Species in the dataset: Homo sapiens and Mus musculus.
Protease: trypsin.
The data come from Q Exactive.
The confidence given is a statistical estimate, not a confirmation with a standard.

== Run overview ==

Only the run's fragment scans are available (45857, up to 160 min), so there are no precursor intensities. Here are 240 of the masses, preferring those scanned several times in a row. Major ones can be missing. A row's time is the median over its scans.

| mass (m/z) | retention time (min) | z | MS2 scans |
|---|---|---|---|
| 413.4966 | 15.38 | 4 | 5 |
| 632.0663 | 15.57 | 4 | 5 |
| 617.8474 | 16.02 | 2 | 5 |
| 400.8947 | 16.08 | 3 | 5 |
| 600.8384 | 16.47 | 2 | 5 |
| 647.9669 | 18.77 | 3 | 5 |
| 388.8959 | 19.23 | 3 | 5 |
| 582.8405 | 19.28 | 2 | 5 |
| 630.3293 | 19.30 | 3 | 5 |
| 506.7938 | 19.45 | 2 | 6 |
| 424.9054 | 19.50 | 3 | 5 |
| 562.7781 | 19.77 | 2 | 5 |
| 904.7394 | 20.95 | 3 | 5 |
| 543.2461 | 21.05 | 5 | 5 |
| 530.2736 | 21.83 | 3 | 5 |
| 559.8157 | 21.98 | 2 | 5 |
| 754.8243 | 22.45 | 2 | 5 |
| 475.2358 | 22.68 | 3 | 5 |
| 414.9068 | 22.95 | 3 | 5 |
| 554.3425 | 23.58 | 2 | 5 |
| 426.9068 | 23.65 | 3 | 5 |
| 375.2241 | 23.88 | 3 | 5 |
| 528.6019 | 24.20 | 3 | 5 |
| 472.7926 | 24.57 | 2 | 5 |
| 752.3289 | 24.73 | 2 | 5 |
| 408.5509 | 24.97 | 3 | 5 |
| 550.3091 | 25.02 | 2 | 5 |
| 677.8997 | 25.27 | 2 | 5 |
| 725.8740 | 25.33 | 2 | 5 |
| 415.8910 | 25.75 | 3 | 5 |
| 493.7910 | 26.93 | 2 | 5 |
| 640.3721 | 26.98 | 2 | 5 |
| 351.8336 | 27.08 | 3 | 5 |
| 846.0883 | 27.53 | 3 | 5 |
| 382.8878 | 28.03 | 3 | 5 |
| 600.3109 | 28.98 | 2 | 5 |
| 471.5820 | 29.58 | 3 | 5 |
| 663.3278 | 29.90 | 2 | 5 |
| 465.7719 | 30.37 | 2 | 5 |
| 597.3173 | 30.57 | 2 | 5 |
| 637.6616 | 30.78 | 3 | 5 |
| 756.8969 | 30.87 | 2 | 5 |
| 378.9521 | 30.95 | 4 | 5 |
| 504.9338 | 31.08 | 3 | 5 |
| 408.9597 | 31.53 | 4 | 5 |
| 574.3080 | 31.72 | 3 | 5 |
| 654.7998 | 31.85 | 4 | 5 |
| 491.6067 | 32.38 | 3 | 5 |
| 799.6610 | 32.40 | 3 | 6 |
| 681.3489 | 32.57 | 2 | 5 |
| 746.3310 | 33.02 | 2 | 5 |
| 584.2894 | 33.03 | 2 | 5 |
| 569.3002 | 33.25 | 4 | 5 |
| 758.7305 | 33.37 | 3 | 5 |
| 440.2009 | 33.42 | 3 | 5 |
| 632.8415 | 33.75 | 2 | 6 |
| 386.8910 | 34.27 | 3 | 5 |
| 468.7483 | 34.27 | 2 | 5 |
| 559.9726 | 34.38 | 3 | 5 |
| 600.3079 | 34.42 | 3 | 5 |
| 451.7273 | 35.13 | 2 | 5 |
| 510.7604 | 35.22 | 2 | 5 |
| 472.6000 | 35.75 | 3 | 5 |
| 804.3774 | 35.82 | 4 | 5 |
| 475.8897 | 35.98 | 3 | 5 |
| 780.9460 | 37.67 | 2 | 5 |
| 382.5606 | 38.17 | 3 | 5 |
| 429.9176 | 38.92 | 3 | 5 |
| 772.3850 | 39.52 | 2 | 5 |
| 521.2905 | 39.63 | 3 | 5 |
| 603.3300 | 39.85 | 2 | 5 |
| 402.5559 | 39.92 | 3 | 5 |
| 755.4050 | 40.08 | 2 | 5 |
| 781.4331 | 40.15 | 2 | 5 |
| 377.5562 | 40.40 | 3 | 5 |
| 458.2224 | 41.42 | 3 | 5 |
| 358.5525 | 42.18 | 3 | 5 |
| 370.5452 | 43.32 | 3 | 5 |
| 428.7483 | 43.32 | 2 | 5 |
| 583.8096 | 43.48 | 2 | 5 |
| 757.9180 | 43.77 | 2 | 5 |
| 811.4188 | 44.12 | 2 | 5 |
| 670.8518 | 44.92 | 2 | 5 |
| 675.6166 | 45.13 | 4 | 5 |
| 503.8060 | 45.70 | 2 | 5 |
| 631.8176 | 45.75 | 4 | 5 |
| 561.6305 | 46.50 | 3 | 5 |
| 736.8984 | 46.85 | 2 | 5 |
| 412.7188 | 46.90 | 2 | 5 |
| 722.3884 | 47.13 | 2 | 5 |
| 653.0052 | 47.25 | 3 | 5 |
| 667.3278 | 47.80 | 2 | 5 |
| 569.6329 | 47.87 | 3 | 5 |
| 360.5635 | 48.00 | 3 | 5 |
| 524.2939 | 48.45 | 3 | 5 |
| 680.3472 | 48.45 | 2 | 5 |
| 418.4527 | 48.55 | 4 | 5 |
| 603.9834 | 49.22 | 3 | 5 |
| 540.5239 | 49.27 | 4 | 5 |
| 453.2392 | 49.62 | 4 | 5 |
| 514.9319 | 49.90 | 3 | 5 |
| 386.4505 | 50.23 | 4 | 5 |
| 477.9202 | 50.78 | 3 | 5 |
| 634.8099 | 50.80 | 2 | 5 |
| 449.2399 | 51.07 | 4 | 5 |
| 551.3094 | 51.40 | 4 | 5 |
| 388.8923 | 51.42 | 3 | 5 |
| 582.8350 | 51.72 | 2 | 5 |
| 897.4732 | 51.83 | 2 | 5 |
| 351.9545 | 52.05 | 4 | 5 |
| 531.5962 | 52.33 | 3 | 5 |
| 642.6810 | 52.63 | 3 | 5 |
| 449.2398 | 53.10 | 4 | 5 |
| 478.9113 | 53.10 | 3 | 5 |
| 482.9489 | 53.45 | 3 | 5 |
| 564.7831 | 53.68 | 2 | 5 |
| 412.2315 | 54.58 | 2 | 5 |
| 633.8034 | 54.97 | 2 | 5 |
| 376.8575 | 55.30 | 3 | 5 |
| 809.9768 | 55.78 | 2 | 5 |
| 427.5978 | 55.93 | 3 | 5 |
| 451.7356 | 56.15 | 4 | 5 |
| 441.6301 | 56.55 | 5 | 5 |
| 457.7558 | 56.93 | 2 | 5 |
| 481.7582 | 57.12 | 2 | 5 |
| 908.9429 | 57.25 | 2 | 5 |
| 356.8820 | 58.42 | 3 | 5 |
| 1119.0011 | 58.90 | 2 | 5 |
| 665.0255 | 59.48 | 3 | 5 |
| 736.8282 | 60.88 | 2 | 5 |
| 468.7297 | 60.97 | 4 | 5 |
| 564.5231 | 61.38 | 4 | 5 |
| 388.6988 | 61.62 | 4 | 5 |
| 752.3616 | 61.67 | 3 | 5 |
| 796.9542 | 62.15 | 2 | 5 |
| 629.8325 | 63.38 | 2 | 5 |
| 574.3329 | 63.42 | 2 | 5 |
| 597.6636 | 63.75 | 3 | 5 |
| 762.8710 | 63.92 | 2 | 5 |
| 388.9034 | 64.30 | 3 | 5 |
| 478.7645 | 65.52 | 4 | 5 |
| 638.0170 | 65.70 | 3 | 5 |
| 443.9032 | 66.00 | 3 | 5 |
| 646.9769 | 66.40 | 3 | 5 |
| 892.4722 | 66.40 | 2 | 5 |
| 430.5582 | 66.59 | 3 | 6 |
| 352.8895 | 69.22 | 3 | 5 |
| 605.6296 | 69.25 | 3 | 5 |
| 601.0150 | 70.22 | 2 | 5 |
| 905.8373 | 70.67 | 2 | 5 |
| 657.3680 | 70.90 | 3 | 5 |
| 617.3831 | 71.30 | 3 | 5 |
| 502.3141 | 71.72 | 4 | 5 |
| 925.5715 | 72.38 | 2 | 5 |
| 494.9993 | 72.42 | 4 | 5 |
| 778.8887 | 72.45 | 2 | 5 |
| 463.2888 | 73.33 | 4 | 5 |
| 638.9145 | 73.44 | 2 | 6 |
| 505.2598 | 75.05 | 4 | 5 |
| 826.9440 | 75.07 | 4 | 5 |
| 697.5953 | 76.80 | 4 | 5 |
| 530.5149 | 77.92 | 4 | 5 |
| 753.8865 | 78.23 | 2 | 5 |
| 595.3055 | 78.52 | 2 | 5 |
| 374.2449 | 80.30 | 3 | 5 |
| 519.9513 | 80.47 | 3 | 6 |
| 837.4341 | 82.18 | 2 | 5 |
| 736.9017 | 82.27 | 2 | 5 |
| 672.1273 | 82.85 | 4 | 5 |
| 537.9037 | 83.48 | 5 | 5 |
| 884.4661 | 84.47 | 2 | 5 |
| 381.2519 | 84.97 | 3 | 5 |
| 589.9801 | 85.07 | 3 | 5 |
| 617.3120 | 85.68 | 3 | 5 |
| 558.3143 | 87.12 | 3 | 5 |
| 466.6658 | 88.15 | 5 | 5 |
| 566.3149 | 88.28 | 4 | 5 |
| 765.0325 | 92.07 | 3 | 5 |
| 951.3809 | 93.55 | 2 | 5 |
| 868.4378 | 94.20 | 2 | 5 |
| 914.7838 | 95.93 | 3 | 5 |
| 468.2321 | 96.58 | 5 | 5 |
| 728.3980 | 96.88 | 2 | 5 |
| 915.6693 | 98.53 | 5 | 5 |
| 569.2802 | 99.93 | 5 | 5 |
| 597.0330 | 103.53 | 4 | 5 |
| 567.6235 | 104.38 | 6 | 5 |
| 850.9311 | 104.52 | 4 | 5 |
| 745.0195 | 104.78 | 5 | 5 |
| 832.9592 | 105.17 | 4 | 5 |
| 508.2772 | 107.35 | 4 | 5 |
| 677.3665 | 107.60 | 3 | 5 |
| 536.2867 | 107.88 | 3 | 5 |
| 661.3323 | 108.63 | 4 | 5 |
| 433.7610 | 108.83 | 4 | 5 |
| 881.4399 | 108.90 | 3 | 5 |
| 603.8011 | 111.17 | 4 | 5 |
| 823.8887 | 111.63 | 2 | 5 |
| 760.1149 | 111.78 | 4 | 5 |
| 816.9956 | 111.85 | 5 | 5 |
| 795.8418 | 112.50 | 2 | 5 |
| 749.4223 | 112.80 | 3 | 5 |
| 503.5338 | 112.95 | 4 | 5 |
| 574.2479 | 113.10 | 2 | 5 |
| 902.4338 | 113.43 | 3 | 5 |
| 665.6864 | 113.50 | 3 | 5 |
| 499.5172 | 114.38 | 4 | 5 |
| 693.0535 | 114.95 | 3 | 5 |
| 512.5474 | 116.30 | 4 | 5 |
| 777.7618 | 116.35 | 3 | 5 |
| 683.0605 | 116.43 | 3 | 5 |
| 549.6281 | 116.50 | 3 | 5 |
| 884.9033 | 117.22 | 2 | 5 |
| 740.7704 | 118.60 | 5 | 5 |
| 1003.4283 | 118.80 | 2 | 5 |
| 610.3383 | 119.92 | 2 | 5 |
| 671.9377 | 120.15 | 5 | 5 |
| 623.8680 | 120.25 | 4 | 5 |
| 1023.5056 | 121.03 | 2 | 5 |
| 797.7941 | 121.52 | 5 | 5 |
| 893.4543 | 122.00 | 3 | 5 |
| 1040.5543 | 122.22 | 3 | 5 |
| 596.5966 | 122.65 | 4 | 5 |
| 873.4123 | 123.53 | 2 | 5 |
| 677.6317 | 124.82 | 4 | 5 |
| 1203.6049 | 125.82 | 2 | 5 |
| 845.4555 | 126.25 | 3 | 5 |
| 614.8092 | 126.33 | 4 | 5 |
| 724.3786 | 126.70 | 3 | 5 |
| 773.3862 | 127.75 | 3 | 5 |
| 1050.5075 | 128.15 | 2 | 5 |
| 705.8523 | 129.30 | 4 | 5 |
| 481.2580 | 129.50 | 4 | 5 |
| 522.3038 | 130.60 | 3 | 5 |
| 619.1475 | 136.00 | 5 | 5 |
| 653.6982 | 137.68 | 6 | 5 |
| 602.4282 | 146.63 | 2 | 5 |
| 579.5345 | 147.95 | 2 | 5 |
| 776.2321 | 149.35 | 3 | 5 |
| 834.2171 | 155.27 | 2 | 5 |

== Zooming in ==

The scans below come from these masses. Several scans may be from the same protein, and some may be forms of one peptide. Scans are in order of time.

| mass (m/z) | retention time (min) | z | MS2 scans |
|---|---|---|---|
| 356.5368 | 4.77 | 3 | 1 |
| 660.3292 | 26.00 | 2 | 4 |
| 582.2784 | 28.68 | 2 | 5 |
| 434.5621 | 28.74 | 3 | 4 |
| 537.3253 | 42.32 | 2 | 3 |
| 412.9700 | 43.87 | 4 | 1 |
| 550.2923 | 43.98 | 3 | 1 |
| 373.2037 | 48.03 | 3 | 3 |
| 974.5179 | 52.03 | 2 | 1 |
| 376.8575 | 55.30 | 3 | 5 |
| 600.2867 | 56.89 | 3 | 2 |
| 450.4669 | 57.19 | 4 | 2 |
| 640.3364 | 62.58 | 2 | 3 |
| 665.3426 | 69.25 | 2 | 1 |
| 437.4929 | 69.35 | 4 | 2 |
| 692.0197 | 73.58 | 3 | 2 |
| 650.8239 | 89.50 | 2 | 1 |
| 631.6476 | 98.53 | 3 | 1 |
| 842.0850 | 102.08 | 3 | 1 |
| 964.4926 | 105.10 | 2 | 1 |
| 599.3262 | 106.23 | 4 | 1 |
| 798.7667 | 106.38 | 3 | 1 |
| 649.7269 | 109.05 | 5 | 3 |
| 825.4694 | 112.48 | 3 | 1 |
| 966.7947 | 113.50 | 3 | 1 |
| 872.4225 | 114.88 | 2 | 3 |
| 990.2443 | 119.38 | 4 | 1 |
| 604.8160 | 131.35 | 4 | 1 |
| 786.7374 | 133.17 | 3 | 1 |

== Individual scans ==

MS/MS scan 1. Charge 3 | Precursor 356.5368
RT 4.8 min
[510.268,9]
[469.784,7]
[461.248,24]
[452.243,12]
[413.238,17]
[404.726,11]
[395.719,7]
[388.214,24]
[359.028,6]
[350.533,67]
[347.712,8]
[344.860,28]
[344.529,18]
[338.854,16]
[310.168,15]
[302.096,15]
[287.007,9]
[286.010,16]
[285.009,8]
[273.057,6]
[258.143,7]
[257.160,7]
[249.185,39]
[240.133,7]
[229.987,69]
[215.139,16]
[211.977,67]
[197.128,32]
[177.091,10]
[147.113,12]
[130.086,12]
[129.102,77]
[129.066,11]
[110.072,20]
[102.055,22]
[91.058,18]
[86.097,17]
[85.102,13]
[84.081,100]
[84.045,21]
Putative peptide: EIERHKQK, probable
Source protein: ATPase inhibitor, mitochondrial (ATP5IF1, Q9UII2)
Marked peaks:
- y1, 147.113
- y6++, 413.238
- y7++, 469.784
- b7++, 461.248
- y1-H2O, 129.102
- y1-NH3, 130.086
- y2-H2O, 257.160
- y2-NH3, 258.143
- y6-NH3++, 404.726
- b4-H2O, 510.268
- b6-H2O++, 388.214
- b7-H2O++, 452.243
- a1, 102.055
- a2, 215.139
- precursor-H2O+++, 350.533
- E-H2O immonium, 84.045
- K-NH3 immonium, 84.081
- L/I immonium, 86.097
- H immonium, 110.072

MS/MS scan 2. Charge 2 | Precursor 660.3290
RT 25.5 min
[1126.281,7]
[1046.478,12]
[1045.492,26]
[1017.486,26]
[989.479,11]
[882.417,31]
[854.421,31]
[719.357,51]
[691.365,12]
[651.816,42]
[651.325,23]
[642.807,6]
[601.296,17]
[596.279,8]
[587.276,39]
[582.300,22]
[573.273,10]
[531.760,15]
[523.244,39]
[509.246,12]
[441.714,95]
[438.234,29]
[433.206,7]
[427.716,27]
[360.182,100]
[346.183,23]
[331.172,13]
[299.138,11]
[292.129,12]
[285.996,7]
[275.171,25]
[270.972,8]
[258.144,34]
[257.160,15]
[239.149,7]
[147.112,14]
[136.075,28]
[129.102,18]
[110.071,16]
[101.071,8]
Putative peptide: RSSPPGHYYQK, secure
Source protein: OCIA domain-containing protein 1 (OCIAD1, Q9NX40)
Marked peaks:
- y1, 147.112
- y2, 275.171
- y3, 438.234
- y4, 601.296
- y8, 989.479
- b3, 331.172
- b6, 582.300
- b7, 719.357
- b7++, 360.182
- b8, 882.417
- b8++, 441.714
- b9, 1045.492
- b9++, 523.244
- b10++, 587.276
- y1-H2O, 129.102
- y2-H2O, 257.160
- y2-NH3, 258.144
- y10-H2O++, 573.273
- a7, 691.365
- a8, 854.421
- a9, 1017.486
- precursor-H2O++, 651.325
- precursor-NH3++, 651.816
- int YQ, 292.129
- Q immonium, 101.071
- H immonium, 110.071
- Y immonium, 136.075

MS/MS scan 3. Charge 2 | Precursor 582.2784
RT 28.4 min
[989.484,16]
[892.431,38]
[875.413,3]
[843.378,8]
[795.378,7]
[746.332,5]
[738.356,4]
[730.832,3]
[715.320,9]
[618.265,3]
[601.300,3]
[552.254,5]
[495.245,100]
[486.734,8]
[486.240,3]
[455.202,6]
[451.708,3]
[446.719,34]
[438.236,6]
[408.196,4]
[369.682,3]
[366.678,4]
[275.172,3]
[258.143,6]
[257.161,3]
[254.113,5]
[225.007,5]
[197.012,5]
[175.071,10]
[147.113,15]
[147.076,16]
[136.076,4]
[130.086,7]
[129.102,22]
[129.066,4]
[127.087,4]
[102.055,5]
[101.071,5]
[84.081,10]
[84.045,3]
Against scan 2, the neutral mass is about 156.10 Da lighter. The peaks in common include that scan's y1, y2, y3, y4 and y8. Moved by the same mass: scan 2's b3 to 175.071 (b2 here).
Putative peptide: SSPPGHYYQK, secure
Source protein: OCIA domain-containing protein 1 (OCIAD1, Q9NX40)
Marked peaks:
- y1, 147.113
- y2, 275.172
- y3, 438.236
- y4, 601.300
- y5, 738.356
- y5++, 369.682
- y6, 795.378
- y7, 892.431
- y7++, 446.719
- y8, 989.484
- y8++, 495.245
- b2, 175.071
- y1-H2O, 129.102
- y1-NH3, 130.086
- y2-H2O, 257.161
- y2-NH3, 258.143
- y7-NH3, 875.413
- y8-NH3++, 486.734
- b3-H2O, 254.113
- a2, 147.076
- int PGHY, 455.202
- int PPGHY, 552.254
- int PGHYY, 618.265
- int PPGHYY, 715.320
- Q-NH3 immonium, 84.045
- K-NH3 immonium, 84.081
- Q immonium, 101.071
- Y immonium, 136.076

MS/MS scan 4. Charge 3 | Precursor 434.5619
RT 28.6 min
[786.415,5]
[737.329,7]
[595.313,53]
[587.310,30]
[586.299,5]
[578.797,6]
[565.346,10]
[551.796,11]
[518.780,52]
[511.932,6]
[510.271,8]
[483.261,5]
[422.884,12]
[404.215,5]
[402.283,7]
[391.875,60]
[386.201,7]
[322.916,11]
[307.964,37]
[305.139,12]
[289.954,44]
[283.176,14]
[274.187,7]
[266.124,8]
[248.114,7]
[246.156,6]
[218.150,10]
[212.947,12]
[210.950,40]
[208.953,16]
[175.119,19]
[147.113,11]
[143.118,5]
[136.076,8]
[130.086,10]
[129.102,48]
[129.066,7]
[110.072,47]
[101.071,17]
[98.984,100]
Putative peptide: GAHAREDYKVR, secure
Source protein: Succinate dehydrogenase [ubiquinone] flavoprotein subunit, mitochondrial (SDHA, P31040)
Marked peaks:
- y1, 175.119
- y2, 274.187
- y3, 402.283
- y4, 565.346
- y4++, 283.176
- y7++, 483.261
- y8++, 518.780
- y9++, 587.310
- y9+++, 391.875
- b2, 129.066
- b3, 266.124
- b7, 737.329
- y8-NH3++, 510.271
- y9-NH3++, 578.797
- b3-H2O, 248.114
- a2, 101.071
- H immonium, 110.072
- Y immonium, 136.076

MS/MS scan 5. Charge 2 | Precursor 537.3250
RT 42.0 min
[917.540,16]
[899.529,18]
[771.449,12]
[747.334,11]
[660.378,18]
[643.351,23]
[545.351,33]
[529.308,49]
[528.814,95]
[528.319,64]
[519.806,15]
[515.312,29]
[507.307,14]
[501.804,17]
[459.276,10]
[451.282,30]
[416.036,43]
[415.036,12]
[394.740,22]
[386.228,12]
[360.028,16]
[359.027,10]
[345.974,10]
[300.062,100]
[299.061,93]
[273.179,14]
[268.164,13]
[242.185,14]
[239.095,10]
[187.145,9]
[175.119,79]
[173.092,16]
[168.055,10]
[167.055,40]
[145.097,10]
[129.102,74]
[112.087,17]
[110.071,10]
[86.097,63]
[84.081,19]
Putative peptide: TALKDTLRR, uncertain; else TALDKTLRR, outside chance
Marked peaks for the first candidate:
- y1, 175.119
- y4, 545.351
- y4++, 273.179
- y5, 660.378
- y6++, 394.740
- y7++, 451.282
- b2, 173.092
- b8, 899.529
- y5-NH3, 643.351
- y6-NH3, 771.449
- y6-NH3++, 386.228
- b3-H2O, 268.164
- a2, 145.097
- precursor-H2O++, 528.319
- precursor-NH3++, 528.814
- int LK, 242.185
- K-NH3 immonium, 84.081
- L/I immonium, 86.097
- R-NH3 immonium, 112.087

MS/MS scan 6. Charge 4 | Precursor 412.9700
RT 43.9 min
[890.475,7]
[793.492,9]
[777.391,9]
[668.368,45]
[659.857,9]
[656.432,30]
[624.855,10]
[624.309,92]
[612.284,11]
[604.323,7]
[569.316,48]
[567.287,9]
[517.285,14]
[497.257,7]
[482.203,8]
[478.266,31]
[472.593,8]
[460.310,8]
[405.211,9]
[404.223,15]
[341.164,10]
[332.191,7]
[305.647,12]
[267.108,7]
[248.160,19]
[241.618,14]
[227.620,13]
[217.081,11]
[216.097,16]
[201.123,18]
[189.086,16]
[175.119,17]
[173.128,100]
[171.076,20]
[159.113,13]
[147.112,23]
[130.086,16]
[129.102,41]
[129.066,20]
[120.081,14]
Putative peptide: TDPSVRPMHERVPK, probable
Source protein: OCIA domain-containing protein 1 (OCIAD1, Q9NX40)
Marked peaks:
- y1, 147.112
- y10++, 624.855
- y11++, 668.368
- y12+++, 478.266
- b2, 217.081
- b9+++, 341.164
- y1-H2O, 129.102
- y1-NH3, 130.086
- y11-NH3++, 659.857
- a2, 189.086
Probably mixed in: VSQEHPVVLTK (3+, m/z 412.90): y2 248.160, y4 460.310, y6 656.432, b7 777.391, y7 793.492

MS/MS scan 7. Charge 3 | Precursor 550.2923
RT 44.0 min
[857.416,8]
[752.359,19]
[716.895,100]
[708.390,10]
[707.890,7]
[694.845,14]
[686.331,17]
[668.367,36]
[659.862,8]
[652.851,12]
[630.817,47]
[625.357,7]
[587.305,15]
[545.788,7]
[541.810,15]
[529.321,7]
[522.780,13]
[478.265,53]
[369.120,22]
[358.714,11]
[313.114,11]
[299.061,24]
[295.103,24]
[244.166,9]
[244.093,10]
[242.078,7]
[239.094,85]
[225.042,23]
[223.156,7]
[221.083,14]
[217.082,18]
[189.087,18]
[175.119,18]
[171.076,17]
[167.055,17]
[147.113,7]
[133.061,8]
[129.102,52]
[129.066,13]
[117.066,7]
The same neutral mass as scan 6, in a different charge state and at about the same time. Recurring here: that scan's b2, y1, y11++ and y12+++.
Putative peptide: TDPSVRPMHERVPK, probable
Source protein: OCIA domain-containing protein 1 (OCIAD1, Q9NX40)
Marked peaks:
- y1, 147.113
- y2, 244.166
- y11++, 668.367
- y12++, 716.895
- y12+++, 478.265
- b2, 217.082
- y1-H2O, 129.102
- y11-NH3++, 659.862
- y12-H2O++, 707.890
- y12-NH3++, 708.390
- b12-NH3++, 694.845
- a2, 189.087

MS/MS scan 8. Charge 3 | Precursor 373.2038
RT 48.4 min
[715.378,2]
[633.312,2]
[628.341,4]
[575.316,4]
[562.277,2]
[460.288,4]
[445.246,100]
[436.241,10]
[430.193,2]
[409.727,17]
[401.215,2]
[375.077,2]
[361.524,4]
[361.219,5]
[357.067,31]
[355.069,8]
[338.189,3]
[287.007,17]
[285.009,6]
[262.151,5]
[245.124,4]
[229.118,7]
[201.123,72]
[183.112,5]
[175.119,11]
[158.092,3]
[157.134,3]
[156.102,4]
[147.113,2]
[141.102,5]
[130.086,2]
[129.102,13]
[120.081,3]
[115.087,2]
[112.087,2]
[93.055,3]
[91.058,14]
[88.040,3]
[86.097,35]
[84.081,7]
Putative peptide: DLASRDVVSR, secure
Source protein: Succinate dehydrogenase [ubiquinone] flavoprotein subunit, mitochondrial (SDHA, P31040)
Marked peaks:
- y1, 175.119
- y2, 262.151
- y3, 361.219
- y4, 460.288
- y5, 575.316
- y7++, 409.727
- y8++, 445.246
- b2, 229.118
- y1-NH3, 158.092
- y2-NH3, 245.124
- y7-NH3++, 401.215
- y8-H2O++, 436.241
- a1, 88.040
- a2, 201.123
- L/I immonium, 86.097
- R-NH3 immonium, 112.087

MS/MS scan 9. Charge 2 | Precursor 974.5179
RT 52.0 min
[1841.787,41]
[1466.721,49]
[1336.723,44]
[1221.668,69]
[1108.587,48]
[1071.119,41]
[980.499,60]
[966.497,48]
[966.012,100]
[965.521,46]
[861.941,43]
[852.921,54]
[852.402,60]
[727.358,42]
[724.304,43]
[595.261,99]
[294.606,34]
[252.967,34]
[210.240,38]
Putative peptide: LIQQEDIKKKEPYC(cam)R, secure
Source protein: L-2-hydroxyglutarate dehydrogenase, mitochondrial (L2HGDH, Q9H9P8)
Marked peaks:
- y4, 595.261
- y5, 724.304
- y6, 852.402
- y7, 980.499
- y8, 1108.587
- y9, 1221.668
- b6, 727.358
- y13-NH3++, 852.921
- precursor-H2O++, 965.521
- precursor-NH3++, 966.012

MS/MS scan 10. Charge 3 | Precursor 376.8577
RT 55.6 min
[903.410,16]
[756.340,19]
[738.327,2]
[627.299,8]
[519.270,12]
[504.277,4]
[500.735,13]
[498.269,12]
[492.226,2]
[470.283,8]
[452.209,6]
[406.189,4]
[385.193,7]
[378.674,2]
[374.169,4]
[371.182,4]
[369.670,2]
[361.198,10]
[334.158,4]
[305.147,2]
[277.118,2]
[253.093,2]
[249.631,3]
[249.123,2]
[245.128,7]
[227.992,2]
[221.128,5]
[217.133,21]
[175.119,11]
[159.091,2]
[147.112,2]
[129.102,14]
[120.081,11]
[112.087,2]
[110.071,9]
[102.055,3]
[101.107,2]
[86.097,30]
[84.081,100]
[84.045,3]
Putative peptide: KPFEEHWR, secure
Source protein: Succinate dehydrogenase [ubiquinone] flavoprotein subunit, mitochondrial (SDHA, P31040)
Marked peaks:
- y1, 175.119
- y2, 361.198
- y3++, 249.631
- y4, 627.299
- y5, 756.340
- y5++, 378.674
- y6, 903.410
- y6++, 452.209
- y7++, 500.735
- y7+++, 334.158
- y4-H2O++, 305.147
- y5-H2O, 738.327
- y5-H2O++, 369.670
- y7-NH3++, 492.226
- a1, 101.107
- precursor-NH3+++, 371.182
- int PFE, 374.169
- E-H2O immonium, 84.045
- K-NH3 immonium, 84.081
- E immonium, 102.055
- H immonium, 110.071
- R-NH3 immonium, 112.087
- F immonium, 120.081
- W immonium, 159.091

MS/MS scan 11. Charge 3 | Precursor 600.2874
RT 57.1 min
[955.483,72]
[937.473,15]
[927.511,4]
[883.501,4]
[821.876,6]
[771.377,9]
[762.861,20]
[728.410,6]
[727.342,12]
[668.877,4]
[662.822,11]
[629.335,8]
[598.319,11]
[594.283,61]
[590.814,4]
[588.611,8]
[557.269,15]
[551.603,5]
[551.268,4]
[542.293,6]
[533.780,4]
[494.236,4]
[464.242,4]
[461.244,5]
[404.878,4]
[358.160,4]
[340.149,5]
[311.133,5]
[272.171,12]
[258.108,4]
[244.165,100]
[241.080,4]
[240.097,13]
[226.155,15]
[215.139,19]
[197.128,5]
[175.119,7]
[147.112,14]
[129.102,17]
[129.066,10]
Putative peptide: EQAEEERYFRAQSR, probable
Source protein: ATPase inhibitor, mitochondrial (ATP5IF1, Q9UII2)
Marked peaks:
- y1, 175.119
- y4, 461.244
- y7++, 464.242
- y8++, 542.293
- y12++, 771.377
- y13+++, 557.269
- b2, 258.108
- y8-NH3++, 533.780
- y10-NH3++, 662.822
- y11-NH3++, 727.342
- y12-NH3++, 762.861
- b2-H2O, 240.097
- b2-NH3, 241.080
- b3-H2O, 311.133
- precursor-H2O+++, 594.283

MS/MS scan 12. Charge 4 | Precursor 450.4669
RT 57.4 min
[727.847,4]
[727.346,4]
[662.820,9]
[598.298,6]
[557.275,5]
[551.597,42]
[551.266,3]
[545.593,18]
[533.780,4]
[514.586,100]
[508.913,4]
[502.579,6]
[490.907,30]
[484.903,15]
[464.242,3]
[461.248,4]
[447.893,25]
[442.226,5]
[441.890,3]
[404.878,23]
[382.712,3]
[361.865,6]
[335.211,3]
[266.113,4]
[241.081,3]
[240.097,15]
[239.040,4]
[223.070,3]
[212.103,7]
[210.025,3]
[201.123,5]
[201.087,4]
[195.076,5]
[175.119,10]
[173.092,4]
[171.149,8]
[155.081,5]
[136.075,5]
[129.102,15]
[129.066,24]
The same neutral mass as scan 11, in a different charge state and at about the same time. The peaks in common include that scan's y1, y4, y7++ and y13+++.
Putative peptide: EQAEEERYFRAQSR, secure
Source protein: ATPase inhibitor, mitochondrial (ATP5IF1, Q9UII2)
Marked peaks:
- y1, 175.119
- y4, 461.248
- y6++, 382.712
- y7++, 464.242
- y8+++, 361.865
- y9+++, 404.878
- y10+++, 447.893
- y11+++, 490.907
- y12+++, 514.586
- y13+++, 557.275
- y8-NH3++, 533.780
- y9-NH3++, 598.298
- y10-NH3++, 662.820
- y11-NH3++, 727.346
- b2-H2O, 240.097
- b2-NH3, 241.081
- int AE-CO, 173.092
- int AE, 201.087
- Y immonium, 136.075
- y11-NH3++ isotope, 727.847

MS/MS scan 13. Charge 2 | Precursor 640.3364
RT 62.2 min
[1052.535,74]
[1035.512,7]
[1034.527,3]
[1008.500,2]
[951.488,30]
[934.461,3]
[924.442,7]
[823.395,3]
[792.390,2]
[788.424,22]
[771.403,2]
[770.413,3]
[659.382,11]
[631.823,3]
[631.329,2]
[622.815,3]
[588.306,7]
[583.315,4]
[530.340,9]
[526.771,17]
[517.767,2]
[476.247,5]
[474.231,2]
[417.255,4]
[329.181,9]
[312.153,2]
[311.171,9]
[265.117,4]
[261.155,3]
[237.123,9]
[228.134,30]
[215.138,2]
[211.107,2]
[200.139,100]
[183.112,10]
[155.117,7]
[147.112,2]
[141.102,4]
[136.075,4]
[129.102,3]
Putative peptide: NITYEELRNK, secure
Source protein: OCIA domain-containing protein 1 (OCIAD1, Q9NX40)
Marked peaks:
- y1, 147.112
- y2, 261.155
- y3, 417.255
- y4, 530.340
- y5, 659.382
- y6, 788.424
- y7, 951.488
- y7++, 476.247
- y8, 1052.535
- y8++, 526.771
- y9++, 583.315
- b2, 228.134
- b3, 329.181
- y1-H2O, 129.102
- y6-H2O, 770.413
- y6-NH3, 771.403
- y7-NH3, 934.461
- y8-H2O, 1034.527
- y8-NH3, 1035.512
- y8-H2O++, 517.767
- b2-NH3, 211.107
- b3-H2O, 311.171
- b3-NH3, 312.153
- b4-H2O, 474.231
- a2, 200.139
- precursor-H2O++, 631.329
- precursor-NH3++, 631.823
- int IT, 215.138
- int TY-CO, 237.123
- int TY, 265.117
- Y immonium, 136.075

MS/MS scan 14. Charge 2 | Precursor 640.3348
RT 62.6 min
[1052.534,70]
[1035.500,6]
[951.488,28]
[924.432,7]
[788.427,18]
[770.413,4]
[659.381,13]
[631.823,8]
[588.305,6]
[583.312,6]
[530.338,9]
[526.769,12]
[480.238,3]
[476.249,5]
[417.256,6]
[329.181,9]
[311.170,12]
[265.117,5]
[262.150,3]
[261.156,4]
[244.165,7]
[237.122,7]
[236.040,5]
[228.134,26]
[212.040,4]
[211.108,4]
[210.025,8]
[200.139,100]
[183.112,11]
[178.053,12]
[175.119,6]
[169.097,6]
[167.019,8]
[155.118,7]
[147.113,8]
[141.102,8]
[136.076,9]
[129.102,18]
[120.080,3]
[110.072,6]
The same precursor as scan 13 and at about the same time. Shared peaks include scan 13's y4, y5, y6, y7, y7++, y8, y8++ and y9++.
Putative peptide: NITYEELRNK, secure
Source protein: OCIA domain-containing protein 1 (OCIAD1, Q9NX40)
Marked peaks:
- y1, 147.113
- y2, 261.156
- y3, 417.256
- y4, 530.338
- y5, 659.381
- y6, 788.427
- y7, 951.488
- y7++, 476.249
- y8, 1052.534
- y8++, 526.769
- y9++, 583.312
- b2, 228.134
- b3, 329.181
- y1-H2O, 129.102
- y6-H2O, 770.413
- y8-NH3, 1035.500
- b2-NH3, 211.108
- b3-H2O, 311.170
- a2, 200.139
- precursor-NH3++, 631.823
- int TY-CO, 237.122
- int TY, 265.117
- Y immonium, 136.076

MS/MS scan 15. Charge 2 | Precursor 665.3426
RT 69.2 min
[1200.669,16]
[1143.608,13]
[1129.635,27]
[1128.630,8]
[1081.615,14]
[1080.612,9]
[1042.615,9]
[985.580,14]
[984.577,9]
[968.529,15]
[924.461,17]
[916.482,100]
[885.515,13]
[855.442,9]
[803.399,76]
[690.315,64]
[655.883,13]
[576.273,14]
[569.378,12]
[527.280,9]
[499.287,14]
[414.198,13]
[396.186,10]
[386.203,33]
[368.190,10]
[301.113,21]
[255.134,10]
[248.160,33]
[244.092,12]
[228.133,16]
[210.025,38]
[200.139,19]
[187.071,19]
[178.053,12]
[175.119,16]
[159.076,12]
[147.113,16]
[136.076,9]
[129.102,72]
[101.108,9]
Putative peptide: GEGGILINSQGER, secure
Source protein: Succinate dehydrogenase [ubiquinone] flavoprotein subunit, mitochondrial (SDHA, P31040)
Marked peaks:
- y1, 175.119
- y5, 576.273
- y6, 690.315
- y7, 803.399
- y8, 916.482
- y11, 1143.608
- b2, 187.071
- b3, 244.092
- b4, 301.113
- b5, 414.198
- b6, 527.280
- b5-H2O, 396.186
- a2, 159.076
- a5, 386.203
- a6, 499.287
- int IN-CO, 200.139
- int IN, 228.133

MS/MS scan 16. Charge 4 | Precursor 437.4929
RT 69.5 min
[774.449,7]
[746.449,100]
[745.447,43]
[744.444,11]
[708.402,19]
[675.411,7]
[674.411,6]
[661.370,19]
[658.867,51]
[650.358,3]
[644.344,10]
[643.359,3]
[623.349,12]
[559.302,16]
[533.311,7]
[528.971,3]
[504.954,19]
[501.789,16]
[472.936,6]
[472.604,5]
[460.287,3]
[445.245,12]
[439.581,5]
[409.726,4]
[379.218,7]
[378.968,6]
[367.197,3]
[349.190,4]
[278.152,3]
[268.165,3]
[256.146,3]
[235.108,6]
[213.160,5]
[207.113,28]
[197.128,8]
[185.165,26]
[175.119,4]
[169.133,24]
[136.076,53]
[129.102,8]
Relative to scan 8, the neutral mass is about 629.35 Da heavier. Recurring here: scan 8's y1, y4, y7++ and y8++.
Putative peptide: YAPVAKDLASRDVVSR, secure
Source protein: Succinate dehydrogenase [ubiquinone] flavoprotein subunit, mitochondrial (SDHA, P31040)
Marked peaks:
- y1, 175.119
- y4, 460.287
- y7++, 409.726
- y8++, 445.245
- y9++, 501.789
- y10++, 559.302
- y11++, 623.349
- y12++, 658.867
- y12+++, 439.581
- y13++, 708.402
- y13+++, 472.604
- y14+++, 504.954
- y14++++, 378.968
- b2, 235.108
- b12++, 644.344
- y12-NH3++, 650.358
- a2, 207.113
- int PV-CO, 169.133
- int PV, 197.128
- int APV, 268.165
- Y immonium, 136.076
- y14++++ isotope, 379.218
- y13+++ isotope, 472.936

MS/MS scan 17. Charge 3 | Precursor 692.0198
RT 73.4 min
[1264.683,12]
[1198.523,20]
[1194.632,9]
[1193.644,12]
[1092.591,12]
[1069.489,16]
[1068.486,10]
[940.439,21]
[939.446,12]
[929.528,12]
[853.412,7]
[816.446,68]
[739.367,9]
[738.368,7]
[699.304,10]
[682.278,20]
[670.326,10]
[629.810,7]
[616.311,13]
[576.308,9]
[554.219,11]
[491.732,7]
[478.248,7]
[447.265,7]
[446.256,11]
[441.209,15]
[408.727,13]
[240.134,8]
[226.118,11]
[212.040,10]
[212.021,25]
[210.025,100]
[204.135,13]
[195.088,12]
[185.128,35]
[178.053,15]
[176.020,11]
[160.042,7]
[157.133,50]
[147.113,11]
Putative peptide: HGTEEQKATYLPQLTTEK, secure
Source protein: Short/branched chain specific acyl-CoA dehydrogenase, mitochondrial (ACADSB, P45954)
Marked peaks:
- y1, 147.113
- y4, 478.248
- y7, 816.446
- y7++, 408.727
- y8, 929.528
- y9, 1092.591
- y10, 1193.644
- y11, 1264.683
- b2, 195.088
- b5, 554.219
- b6, 682.278
- b8++, 441.209
- b9++, 491.732
- b11++, 629.810

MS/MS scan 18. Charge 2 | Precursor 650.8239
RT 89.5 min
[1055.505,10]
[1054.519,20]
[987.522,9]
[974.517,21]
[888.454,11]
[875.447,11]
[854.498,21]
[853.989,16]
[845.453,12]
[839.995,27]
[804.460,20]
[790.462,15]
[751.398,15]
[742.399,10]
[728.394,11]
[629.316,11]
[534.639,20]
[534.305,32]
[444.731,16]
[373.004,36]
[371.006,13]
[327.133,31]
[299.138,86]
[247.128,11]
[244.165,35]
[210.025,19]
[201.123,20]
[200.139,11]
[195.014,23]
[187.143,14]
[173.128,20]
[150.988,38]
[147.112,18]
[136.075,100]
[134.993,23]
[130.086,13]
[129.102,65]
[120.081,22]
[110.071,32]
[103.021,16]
Putative peptide: YYVSKGLENID, probable
Source protein: NADH dehydrogenase [ubiquinone] 1 alpha subcomplex subunit 1 (NDUFA1, O15239)
Marked peaks:
- y2, 247.128
- y8, 875.447
- y9, 974.517
- b2, 327.133
- b9, 1054.519
- a2, 299.138
- Y immonium, 136.075

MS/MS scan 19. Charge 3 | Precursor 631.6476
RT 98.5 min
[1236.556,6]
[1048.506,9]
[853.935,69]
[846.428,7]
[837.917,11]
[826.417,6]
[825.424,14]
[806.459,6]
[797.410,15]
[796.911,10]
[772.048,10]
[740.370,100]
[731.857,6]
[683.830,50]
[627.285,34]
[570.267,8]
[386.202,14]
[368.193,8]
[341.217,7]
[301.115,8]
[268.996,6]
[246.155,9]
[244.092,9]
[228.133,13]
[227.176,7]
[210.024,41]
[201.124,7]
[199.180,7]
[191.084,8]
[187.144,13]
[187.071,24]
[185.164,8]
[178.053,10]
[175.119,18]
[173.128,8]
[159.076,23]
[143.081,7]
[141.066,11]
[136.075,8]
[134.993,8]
Relative to scan 15, the neutral mass is about 563.25 Da heavier. Recurring here: scan 15's b2, b3, b4 and y1.
Putative peptide: GEGGILINSQGERFMER, secure
Source protein: Succinate dehydrogenase [ubiquinone] flavoprotein subunit, mitochondrial (SDHA, P31040)
Marked peaks:
- y1, 175.119
- y9++, 570.267
- y10++, 627.285
- y11++, 683.830
- y12++, 740.370
- y13++, 796.911
- y14++, 825.424
- y15++, 853.935
- b2, 187.071
- b3, 244.092
- b4, 301.115
- y12-NH3++, 731.857
- a2, 159.076
- int IL-CO, 199.180
- int IL, 227.176
- int IN, 228.133
- int LIN, 341.217
- y13++ isotope, 797.410

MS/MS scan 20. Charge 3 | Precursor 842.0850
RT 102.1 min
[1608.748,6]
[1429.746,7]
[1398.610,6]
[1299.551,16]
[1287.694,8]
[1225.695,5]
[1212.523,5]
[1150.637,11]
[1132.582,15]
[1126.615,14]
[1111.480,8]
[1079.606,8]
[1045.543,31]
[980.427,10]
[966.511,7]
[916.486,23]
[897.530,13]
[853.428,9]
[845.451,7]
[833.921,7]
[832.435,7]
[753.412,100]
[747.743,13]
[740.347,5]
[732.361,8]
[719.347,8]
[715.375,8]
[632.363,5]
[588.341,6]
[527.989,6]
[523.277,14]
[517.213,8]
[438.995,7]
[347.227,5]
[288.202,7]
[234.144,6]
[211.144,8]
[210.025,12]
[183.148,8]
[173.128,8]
Putative peptide: KFAQEQIAPLVSTMDENSKMEK, probable
Source protein: Short/branched chain specific acyl-CoA dehydrogenase, mitochondrial (ACADSB, P45954)
Marked peaks:
- y8, 980.427
- y9, 1111.480
- y10, 1212.523
- y11, 1299.551
- y12, 1398.610
- y14, 1608.748
- b6, 732.361
- b7, 845.451
- b8, 916.486
- b10, 1126.615
- b11, 1225.695
- y6-NH3, 719.347

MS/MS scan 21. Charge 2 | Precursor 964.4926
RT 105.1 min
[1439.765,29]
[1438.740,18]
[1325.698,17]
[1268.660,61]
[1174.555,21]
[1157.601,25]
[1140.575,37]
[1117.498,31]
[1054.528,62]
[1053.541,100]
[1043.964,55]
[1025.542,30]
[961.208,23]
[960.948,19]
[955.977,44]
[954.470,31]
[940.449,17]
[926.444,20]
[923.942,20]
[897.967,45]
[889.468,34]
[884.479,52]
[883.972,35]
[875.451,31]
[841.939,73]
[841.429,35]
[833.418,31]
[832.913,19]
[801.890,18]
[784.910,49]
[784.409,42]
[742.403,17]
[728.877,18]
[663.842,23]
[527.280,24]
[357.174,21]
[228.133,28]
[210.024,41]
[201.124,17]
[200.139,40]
Putative peptide: ISGVDRYYVSKGLENID, secure
Source protein: NADH dehydrogenase [ubiquinone] 1 alpha subcomplex subunit 1 (NDUFA1, O15239)
Marked peaks:
- y8, 875.451
- y12++, 728.877
- b2, 201.124
- b8, 954.470
- b9, 1053.541
- b9++, 527.280
- b10, 1140.575
- b11, 1268.660
- b12, 1325.698
- b14++, 784.409
- b15++, 841.429
- b16++, 897.967
- y12-H2O, 1438.740
- b15-NH3++, 832.913
- b16-NH3++, 889.468
- a9, 1025.542
- precursor-NH3++, 955.977
- b14++ isotope, 784.910
- b15-NH3++ isotope, 833.418

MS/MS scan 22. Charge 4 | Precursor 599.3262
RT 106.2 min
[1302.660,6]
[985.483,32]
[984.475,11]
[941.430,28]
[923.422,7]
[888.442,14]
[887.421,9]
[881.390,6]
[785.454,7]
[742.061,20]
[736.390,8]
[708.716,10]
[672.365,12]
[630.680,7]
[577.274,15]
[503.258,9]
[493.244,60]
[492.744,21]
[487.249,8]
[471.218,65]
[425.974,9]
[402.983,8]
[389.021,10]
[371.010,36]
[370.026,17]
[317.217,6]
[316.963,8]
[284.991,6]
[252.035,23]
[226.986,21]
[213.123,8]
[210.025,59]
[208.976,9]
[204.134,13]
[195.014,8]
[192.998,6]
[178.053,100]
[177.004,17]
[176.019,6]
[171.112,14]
Putative peptide: GITSFLVDRDTPGLHIGKPENK, uncertain
Source protein: Short/branched chain specific acyl-CoA dehydrogenase, mitochondrial (ACADSB, P45954), if the peptide is right
Marked peaks:
- y4, 487.249
- y6, 672.365
- y7, 785.454
- y20+++, 742.061
- b2, 171.112
- b12, 1302.660

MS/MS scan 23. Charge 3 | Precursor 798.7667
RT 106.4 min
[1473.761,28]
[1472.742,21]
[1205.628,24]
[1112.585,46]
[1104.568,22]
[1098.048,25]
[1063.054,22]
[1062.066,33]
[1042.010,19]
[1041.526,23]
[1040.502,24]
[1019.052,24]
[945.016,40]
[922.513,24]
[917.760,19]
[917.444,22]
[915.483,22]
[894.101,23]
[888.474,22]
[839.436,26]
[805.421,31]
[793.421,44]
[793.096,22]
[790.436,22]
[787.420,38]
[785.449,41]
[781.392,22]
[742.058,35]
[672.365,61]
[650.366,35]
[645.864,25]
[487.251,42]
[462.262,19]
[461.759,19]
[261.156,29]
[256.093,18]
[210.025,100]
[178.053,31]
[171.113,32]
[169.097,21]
Putative peptide: GITSFLVDRDTPGLHIGKPENK, secure
Source protein: Short/branched chain specific acyl-CoA dehydrogenase, mitochondrial (ACADSB, P45954)
Marked peaks:
- y2, 261.156
- y4, 487.251
- y6, 672.365
- y7, 785.449
- y8, 922.513
- y8++, 461.759
- y12++, 645.864
- y16++, 888.474
- y17++, 945.016
- y19++, 1062.066
- y20++, 1112.585
- y20+++, 742.058
- b2, 171.113
- b10, 1104.568
- b15++, 805.421
- precursor-NH3+++, 793.096
- y8++ isotope, 462.262

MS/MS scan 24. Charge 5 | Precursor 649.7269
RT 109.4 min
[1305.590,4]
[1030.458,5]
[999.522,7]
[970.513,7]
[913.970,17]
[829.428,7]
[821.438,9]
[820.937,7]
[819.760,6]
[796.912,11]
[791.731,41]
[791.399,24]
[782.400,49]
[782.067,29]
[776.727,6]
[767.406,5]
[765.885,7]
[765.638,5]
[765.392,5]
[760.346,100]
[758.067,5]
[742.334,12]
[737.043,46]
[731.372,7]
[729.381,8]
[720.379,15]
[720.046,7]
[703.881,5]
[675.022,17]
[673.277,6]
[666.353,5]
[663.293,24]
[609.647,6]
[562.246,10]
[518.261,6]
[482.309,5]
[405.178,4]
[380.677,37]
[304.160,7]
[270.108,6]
Putative peptide: ADFREPNAEVPRPIPHIGPDYIPTEEER, probable
Source protein: OCIA domain-containing protein 1 (OCIAD1, Q9NX40)
Marked peaks:
- y2, 304.160
- y4, 562.246
- y5, 663.293
- y6, 760.346
- y6++, 380.677
- y11, 1305.590
- y20+++, 782.067
- b9, 1030.458
- b14++, 796.912
- b16++, 913.970
- b16+++, 609.647
- b17++, 970.513
- b18+++, 666.353
- b20+++, 737.043
- b21+++, 791.399
- y6-H2O, 742.334
- int GPD, 270.108
- y20+++ isotope, 782.400
- b21+++ isotope, 791.731

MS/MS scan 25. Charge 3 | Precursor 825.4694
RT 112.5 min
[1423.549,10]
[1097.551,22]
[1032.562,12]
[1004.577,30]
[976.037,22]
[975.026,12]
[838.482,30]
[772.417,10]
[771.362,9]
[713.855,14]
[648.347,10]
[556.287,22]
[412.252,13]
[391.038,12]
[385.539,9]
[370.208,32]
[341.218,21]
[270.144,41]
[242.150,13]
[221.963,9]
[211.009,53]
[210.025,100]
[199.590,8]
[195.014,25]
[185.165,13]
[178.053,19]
Putative peptide: VLQALGSEPIQYAVPVVKYDRK selected as M+1, uncertain
Source protein: Unconventional myosin-Ic (MYO1C, O00159), if the peptide is right
Marked peaks:
- y8, 1004.577
- y14++, 838.482
- y17++, 975.026
- b3, 341.218
- b4, 412.252
- a2, 185.165
- int ALG, 242.150
- int QALG, 370.208

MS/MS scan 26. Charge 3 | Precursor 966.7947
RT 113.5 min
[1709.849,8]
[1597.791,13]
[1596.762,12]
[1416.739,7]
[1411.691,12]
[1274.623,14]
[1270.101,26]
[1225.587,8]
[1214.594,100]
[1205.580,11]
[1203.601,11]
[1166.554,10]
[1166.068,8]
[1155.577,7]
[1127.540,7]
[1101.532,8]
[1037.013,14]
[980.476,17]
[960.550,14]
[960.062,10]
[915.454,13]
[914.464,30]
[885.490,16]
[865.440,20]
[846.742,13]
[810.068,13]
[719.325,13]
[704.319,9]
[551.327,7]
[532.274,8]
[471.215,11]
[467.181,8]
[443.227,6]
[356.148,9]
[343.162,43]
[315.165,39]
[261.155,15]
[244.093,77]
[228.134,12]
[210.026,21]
Putative peptide: DAGVQPEEISYINAHATSTPLGDAAENK, secure
Source protein: 3-oxoacyl-[acyl-carrier-protein] synthase, mitochondrial (OXSM, Q9NWU1)
Marked peaks:
- y2, 261.155
- y5, 532.274
- y7, 704.319
- y9, 914.464
- y12, 1203.601
- y13, 1274.623
- y14, 1411.691
- y16, 1596.762
- y17, 1709.849
- y19++, 980.476
- y20++, 1037.013
- y21++, 1101.532
- y22++, 1166.068
- y23++, 1214.594
- b3, 244.093
- b4, 343.162
- b5, 471.215
- y4-H2O, 443.227
- y23-H2O++, 1205.580
- y24-NH3++, 1270.101
- a4, 315.165
- int VQ, 228.134
- int PEE, 356.148
- int PEEISY, 719.325

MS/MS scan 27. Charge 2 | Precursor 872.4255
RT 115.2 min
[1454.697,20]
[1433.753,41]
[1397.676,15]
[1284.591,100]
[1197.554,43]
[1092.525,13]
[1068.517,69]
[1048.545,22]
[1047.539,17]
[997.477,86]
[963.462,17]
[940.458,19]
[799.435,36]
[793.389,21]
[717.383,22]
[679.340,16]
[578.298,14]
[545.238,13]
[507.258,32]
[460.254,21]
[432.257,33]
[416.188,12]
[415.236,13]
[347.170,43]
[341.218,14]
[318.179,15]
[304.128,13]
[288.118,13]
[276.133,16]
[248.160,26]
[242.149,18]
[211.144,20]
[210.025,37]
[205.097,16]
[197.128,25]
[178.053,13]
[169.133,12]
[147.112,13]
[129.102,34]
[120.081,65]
Putative peptide: AAFGLSEAGFNTAC(cam)VTK, secure
Source protein: Succinate dehydrogenase [ubiquinone] flavoprotein subunit, mitochondrial (SDHA, P31040)
Marked peaks:
- y1, 147.112
- y2, 248.160
- y4, 507.258
- y5, 578.298
- y6, 679.340
- y7, 793.389
- y8, 940.458
- y9, 997.477
- y10, 1068.517
- y11, 1197.554
- y12, 1284.591
- y13, 1397.676
- y14, 1454.697
- b4, 347.170
- b5, 460.254
- y1-H2O, 129.102
- a5, 432.257
- int FG, 205.097
- int AFG, 276.133
- int SEA, 288.118
- int FGL, 318.179
- F immonium, 120.081

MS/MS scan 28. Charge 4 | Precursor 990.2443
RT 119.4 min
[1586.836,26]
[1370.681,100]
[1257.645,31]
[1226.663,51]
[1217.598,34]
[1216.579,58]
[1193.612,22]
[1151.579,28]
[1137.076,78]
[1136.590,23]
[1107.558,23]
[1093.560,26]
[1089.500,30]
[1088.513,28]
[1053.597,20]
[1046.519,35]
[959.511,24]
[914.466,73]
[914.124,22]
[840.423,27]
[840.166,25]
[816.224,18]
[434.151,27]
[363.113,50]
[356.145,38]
Putative peptide: C(cam)MAAALKDAGVQPEEISYINAHATSTPLGDAAENKAIK selected as M+2, uncertain; else C(cam)MAAALKDAGVQPEEISYIN(deam)AHATSTPLGDAAENKAIK selected as M+1, outside chance
Source protein: 3-oxoacyl-[acyl-carrier-protein] synthase, mitochondrial (OXSM, Q9NWU1), if the peptide is right
Marked peaks for the first candidate:
- y9, 959.511
- y12, 1226.663
- y16, 1586.836
- y22++, 1136.590
- y24++, 1257.645
- y26++, 1370.681
- y26+++, 914.124
- b3, 363.113
- b4, 434.151
- b11, 1088.513
- b12, 1216.579
- int PEE, 356.145
- y26+++ isotope, 914.466

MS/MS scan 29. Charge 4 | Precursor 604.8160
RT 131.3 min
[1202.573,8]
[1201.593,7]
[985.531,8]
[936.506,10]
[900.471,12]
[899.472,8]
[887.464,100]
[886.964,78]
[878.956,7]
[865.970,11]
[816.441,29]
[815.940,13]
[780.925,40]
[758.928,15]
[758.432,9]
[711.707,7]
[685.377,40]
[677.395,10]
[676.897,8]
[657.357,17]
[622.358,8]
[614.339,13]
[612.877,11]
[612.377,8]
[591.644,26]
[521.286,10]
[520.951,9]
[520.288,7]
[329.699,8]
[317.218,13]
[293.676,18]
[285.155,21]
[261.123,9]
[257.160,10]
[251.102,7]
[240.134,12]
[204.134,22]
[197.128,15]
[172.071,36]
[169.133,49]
Putative peptide: GNIYPVPDSRFPFLGVHFTPR, probable
Source protein: L-2-hydroxyglutarate dehydrogenase, mitochondrial (L2HGDH, Q9H9P8)
Marked peaks:
- y4, 520.288
- y13++, 780.925
- y13+++, 520.951
- y15++, 886.964
- y15+++, 591.644
- y16++, 936.506
- b2, 172.071
- b3, 285.155
- a3, 257.160
- y13+++ isotope, 521.286
- y15++ isotope, 887.464
Probably mixed in: TGRWLAVDYENVRPDIVLLGK (4+, m/z 604.34): y2 204.134, y3 317.218, b5 614.339, b6 685.377, b8 899.472

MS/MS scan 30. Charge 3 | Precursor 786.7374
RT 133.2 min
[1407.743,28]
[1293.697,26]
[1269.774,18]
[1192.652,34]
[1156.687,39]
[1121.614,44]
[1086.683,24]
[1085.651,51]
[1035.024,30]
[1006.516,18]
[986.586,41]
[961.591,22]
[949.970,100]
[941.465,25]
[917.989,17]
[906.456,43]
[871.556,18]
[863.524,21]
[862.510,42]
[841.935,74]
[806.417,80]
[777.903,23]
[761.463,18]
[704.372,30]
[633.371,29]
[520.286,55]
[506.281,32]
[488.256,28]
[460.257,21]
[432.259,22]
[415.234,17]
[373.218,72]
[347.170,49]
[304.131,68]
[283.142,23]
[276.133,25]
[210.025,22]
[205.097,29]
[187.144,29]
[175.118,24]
Relative to scan 27, this peptide measures about 614.35 Da heavier. The peaks in common include that scan's b4 and b5. Moved by the same mass: scan 27's y1 to 761.463 (y6 here), y2 to 862.510 (y7 here), y4 to 1121.614 (y9 here), y5 to 1192.652 (y10 here), y6 to 1293.697 (y11 here).
Putative peptide: AAFGLSEAGFNTAC(cam)VTKLFPTR, secure
Source protein: Succinate dehydrogenase [ubiquinone] flavoprotein subunit, mitochondrial (SDHA, P31040)
Marked peaks:
- y1, 175.118
- y3, 373.218
- y4, 520.286
- y5, 633.371
- y6, 761.463
- y7, 862.510
- y8, 961.591
- y9, 1121.614
- y10, 1192.652
- y11, 1293.697
- y12, 1407.743
- y12++, 704.372
- y13++, 777.903
- y14++, 806.417
- y15++, 841.935
- y16++, 906.456
- y17++, 949.970
- y18++, 1006.516
- y19++, 1035.024
- b4, 347.170
- b5, 460.257
- y17-NH3++, 941.465
- a5, 432.259
- int FG, 205.097
- int AFG, 276.133

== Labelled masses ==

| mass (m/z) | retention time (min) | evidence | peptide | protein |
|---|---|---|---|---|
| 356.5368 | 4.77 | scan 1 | EIERHKQK | ATP5IF1 |
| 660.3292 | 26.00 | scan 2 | RSSPPGHYYQK | OCIAD1 |
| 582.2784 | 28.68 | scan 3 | SSPPGHYYQK | OCIAD1 |
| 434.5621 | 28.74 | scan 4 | GAHAREDYKVR | SDHA |
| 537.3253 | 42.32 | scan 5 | TALKDTLRR (only a guess) | - |
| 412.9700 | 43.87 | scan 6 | TDPSVRPMHERVPK | OCIAD1 |
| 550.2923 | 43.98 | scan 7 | TDPSVRPMHERVPK | OCIAD1 |
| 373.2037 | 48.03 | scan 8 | DLASRDVVSR | SDHA |
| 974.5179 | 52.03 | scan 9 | LIQQEDIKKKEPYC(cam)R | L2HGDH |
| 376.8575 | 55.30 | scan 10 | KPFEEHWR | SDHA |
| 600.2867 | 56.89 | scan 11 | EQAEEERYFRAQSR | ATP5IF1 |
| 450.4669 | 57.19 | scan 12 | EQAEEERYFRAQSR | ATP5IF1 |
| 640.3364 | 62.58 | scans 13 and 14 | NITYEELRNK | OCIAD1 |
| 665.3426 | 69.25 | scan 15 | GEGGILINSQGER | SDHA |
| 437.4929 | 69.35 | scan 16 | YAPVAKDLASRDVVSR | SDHA |
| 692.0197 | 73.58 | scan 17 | HGTEEQKATYLPQLTTEK | ACADSB |
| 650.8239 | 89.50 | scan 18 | YYVSKGLENID | NDUFA1 |
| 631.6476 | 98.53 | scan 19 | GEGGILINSQGERFMER | SDHA |
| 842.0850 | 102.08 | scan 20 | KFAQEQIAPLVSTMDENSKMEK | ACADSB |
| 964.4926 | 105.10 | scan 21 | ISGVDRYYVSKGLENID | NDUFA1 |
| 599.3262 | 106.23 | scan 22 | GITSFLVDRDTPGLHIGKPENK (uncertain) | ACADSB, if the peptide is right |
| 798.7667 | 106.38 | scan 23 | GITSFLVDRDTPGLHIGKPENK | ACADSB |
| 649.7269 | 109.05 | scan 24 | ADFREPNAEVPRPIPHIGPDYIPTEEER | OCIAD1 |
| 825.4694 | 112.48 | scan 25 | VLQALGSEPIQYAVPVVKYDRK selected as M+1 (uncertain) | MYO1C, if the peptide is right |
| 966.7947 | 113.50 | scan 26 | DAGVQPEEISYINAHATSTPLGDAAENK | OXSM |
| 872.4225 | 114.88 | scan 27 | AAFGLSEAGFNTAC(cam)VTK | SDHA |
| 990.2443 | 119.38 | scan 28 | C(cam)MAAALKDAGVQPEEISYINAHATSTPLGDAAENKAIK selected as M+2 (only a guess) | OXSM, if the peptide is right |
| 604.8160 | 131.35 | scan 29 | GNIYPVPDSRFPFLGVHFTPR | L2HGDH |
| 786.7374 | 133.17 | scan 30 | AAFGLSEAGFNTAC(cam)VTKLFPTR | SDHA |

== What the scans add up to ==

- Scans 1, 11 and 12: 2 peptides of ATPase inhibitor, mitochondrial (ATP5IF1, Q9UII2). These scans cover residues 51-64 and 91-98 of its 106 residues.
- Scans 2, 3, 6, 7, 13, 14 and 24: 5 peptides of OCIA domain-containing protein 1 (OCIAD1, Q9NX40). These scans cover residues 5-32, 121-131, 196-205 and 218-231 of its 245 residues.
- Scans 4, 8, 10, 15, 16, 19, 27 and 30: 8 peptides of Succinate dehydrogenase [ubiquinone] flavoprotein subunit, mitochondrial (SDHA, P31040). These scans cover residues 76-97, 313-345, 590-600 and 616-623 of its 664 residues.
- Scans 9 and 29: 2 peptides of L-2-hydroxyglutarate dehydrogenase, mitochondrial (L2HGDH, Q9H9P8). These scans cover residues 166-180 and 298-318 of its 463 residues.
- Scans 17, 20 and 23: 3 peptides of Short/branched chain specific acyl-CoA dehydrogenase, mitochondrial (ACADSB, P45954). These scans cover residues 70-91, 153-170 and 231-252 of its 432 residues. Scan 22 may belong here too.
- Scans 18 and 21: 2 peptides of NADH dehydrogenase [ubiquinone] 1 alpha subcomplex subunit 1 (NDUFA1, O15239). These scans cover residues 54-70 of its 70 residues.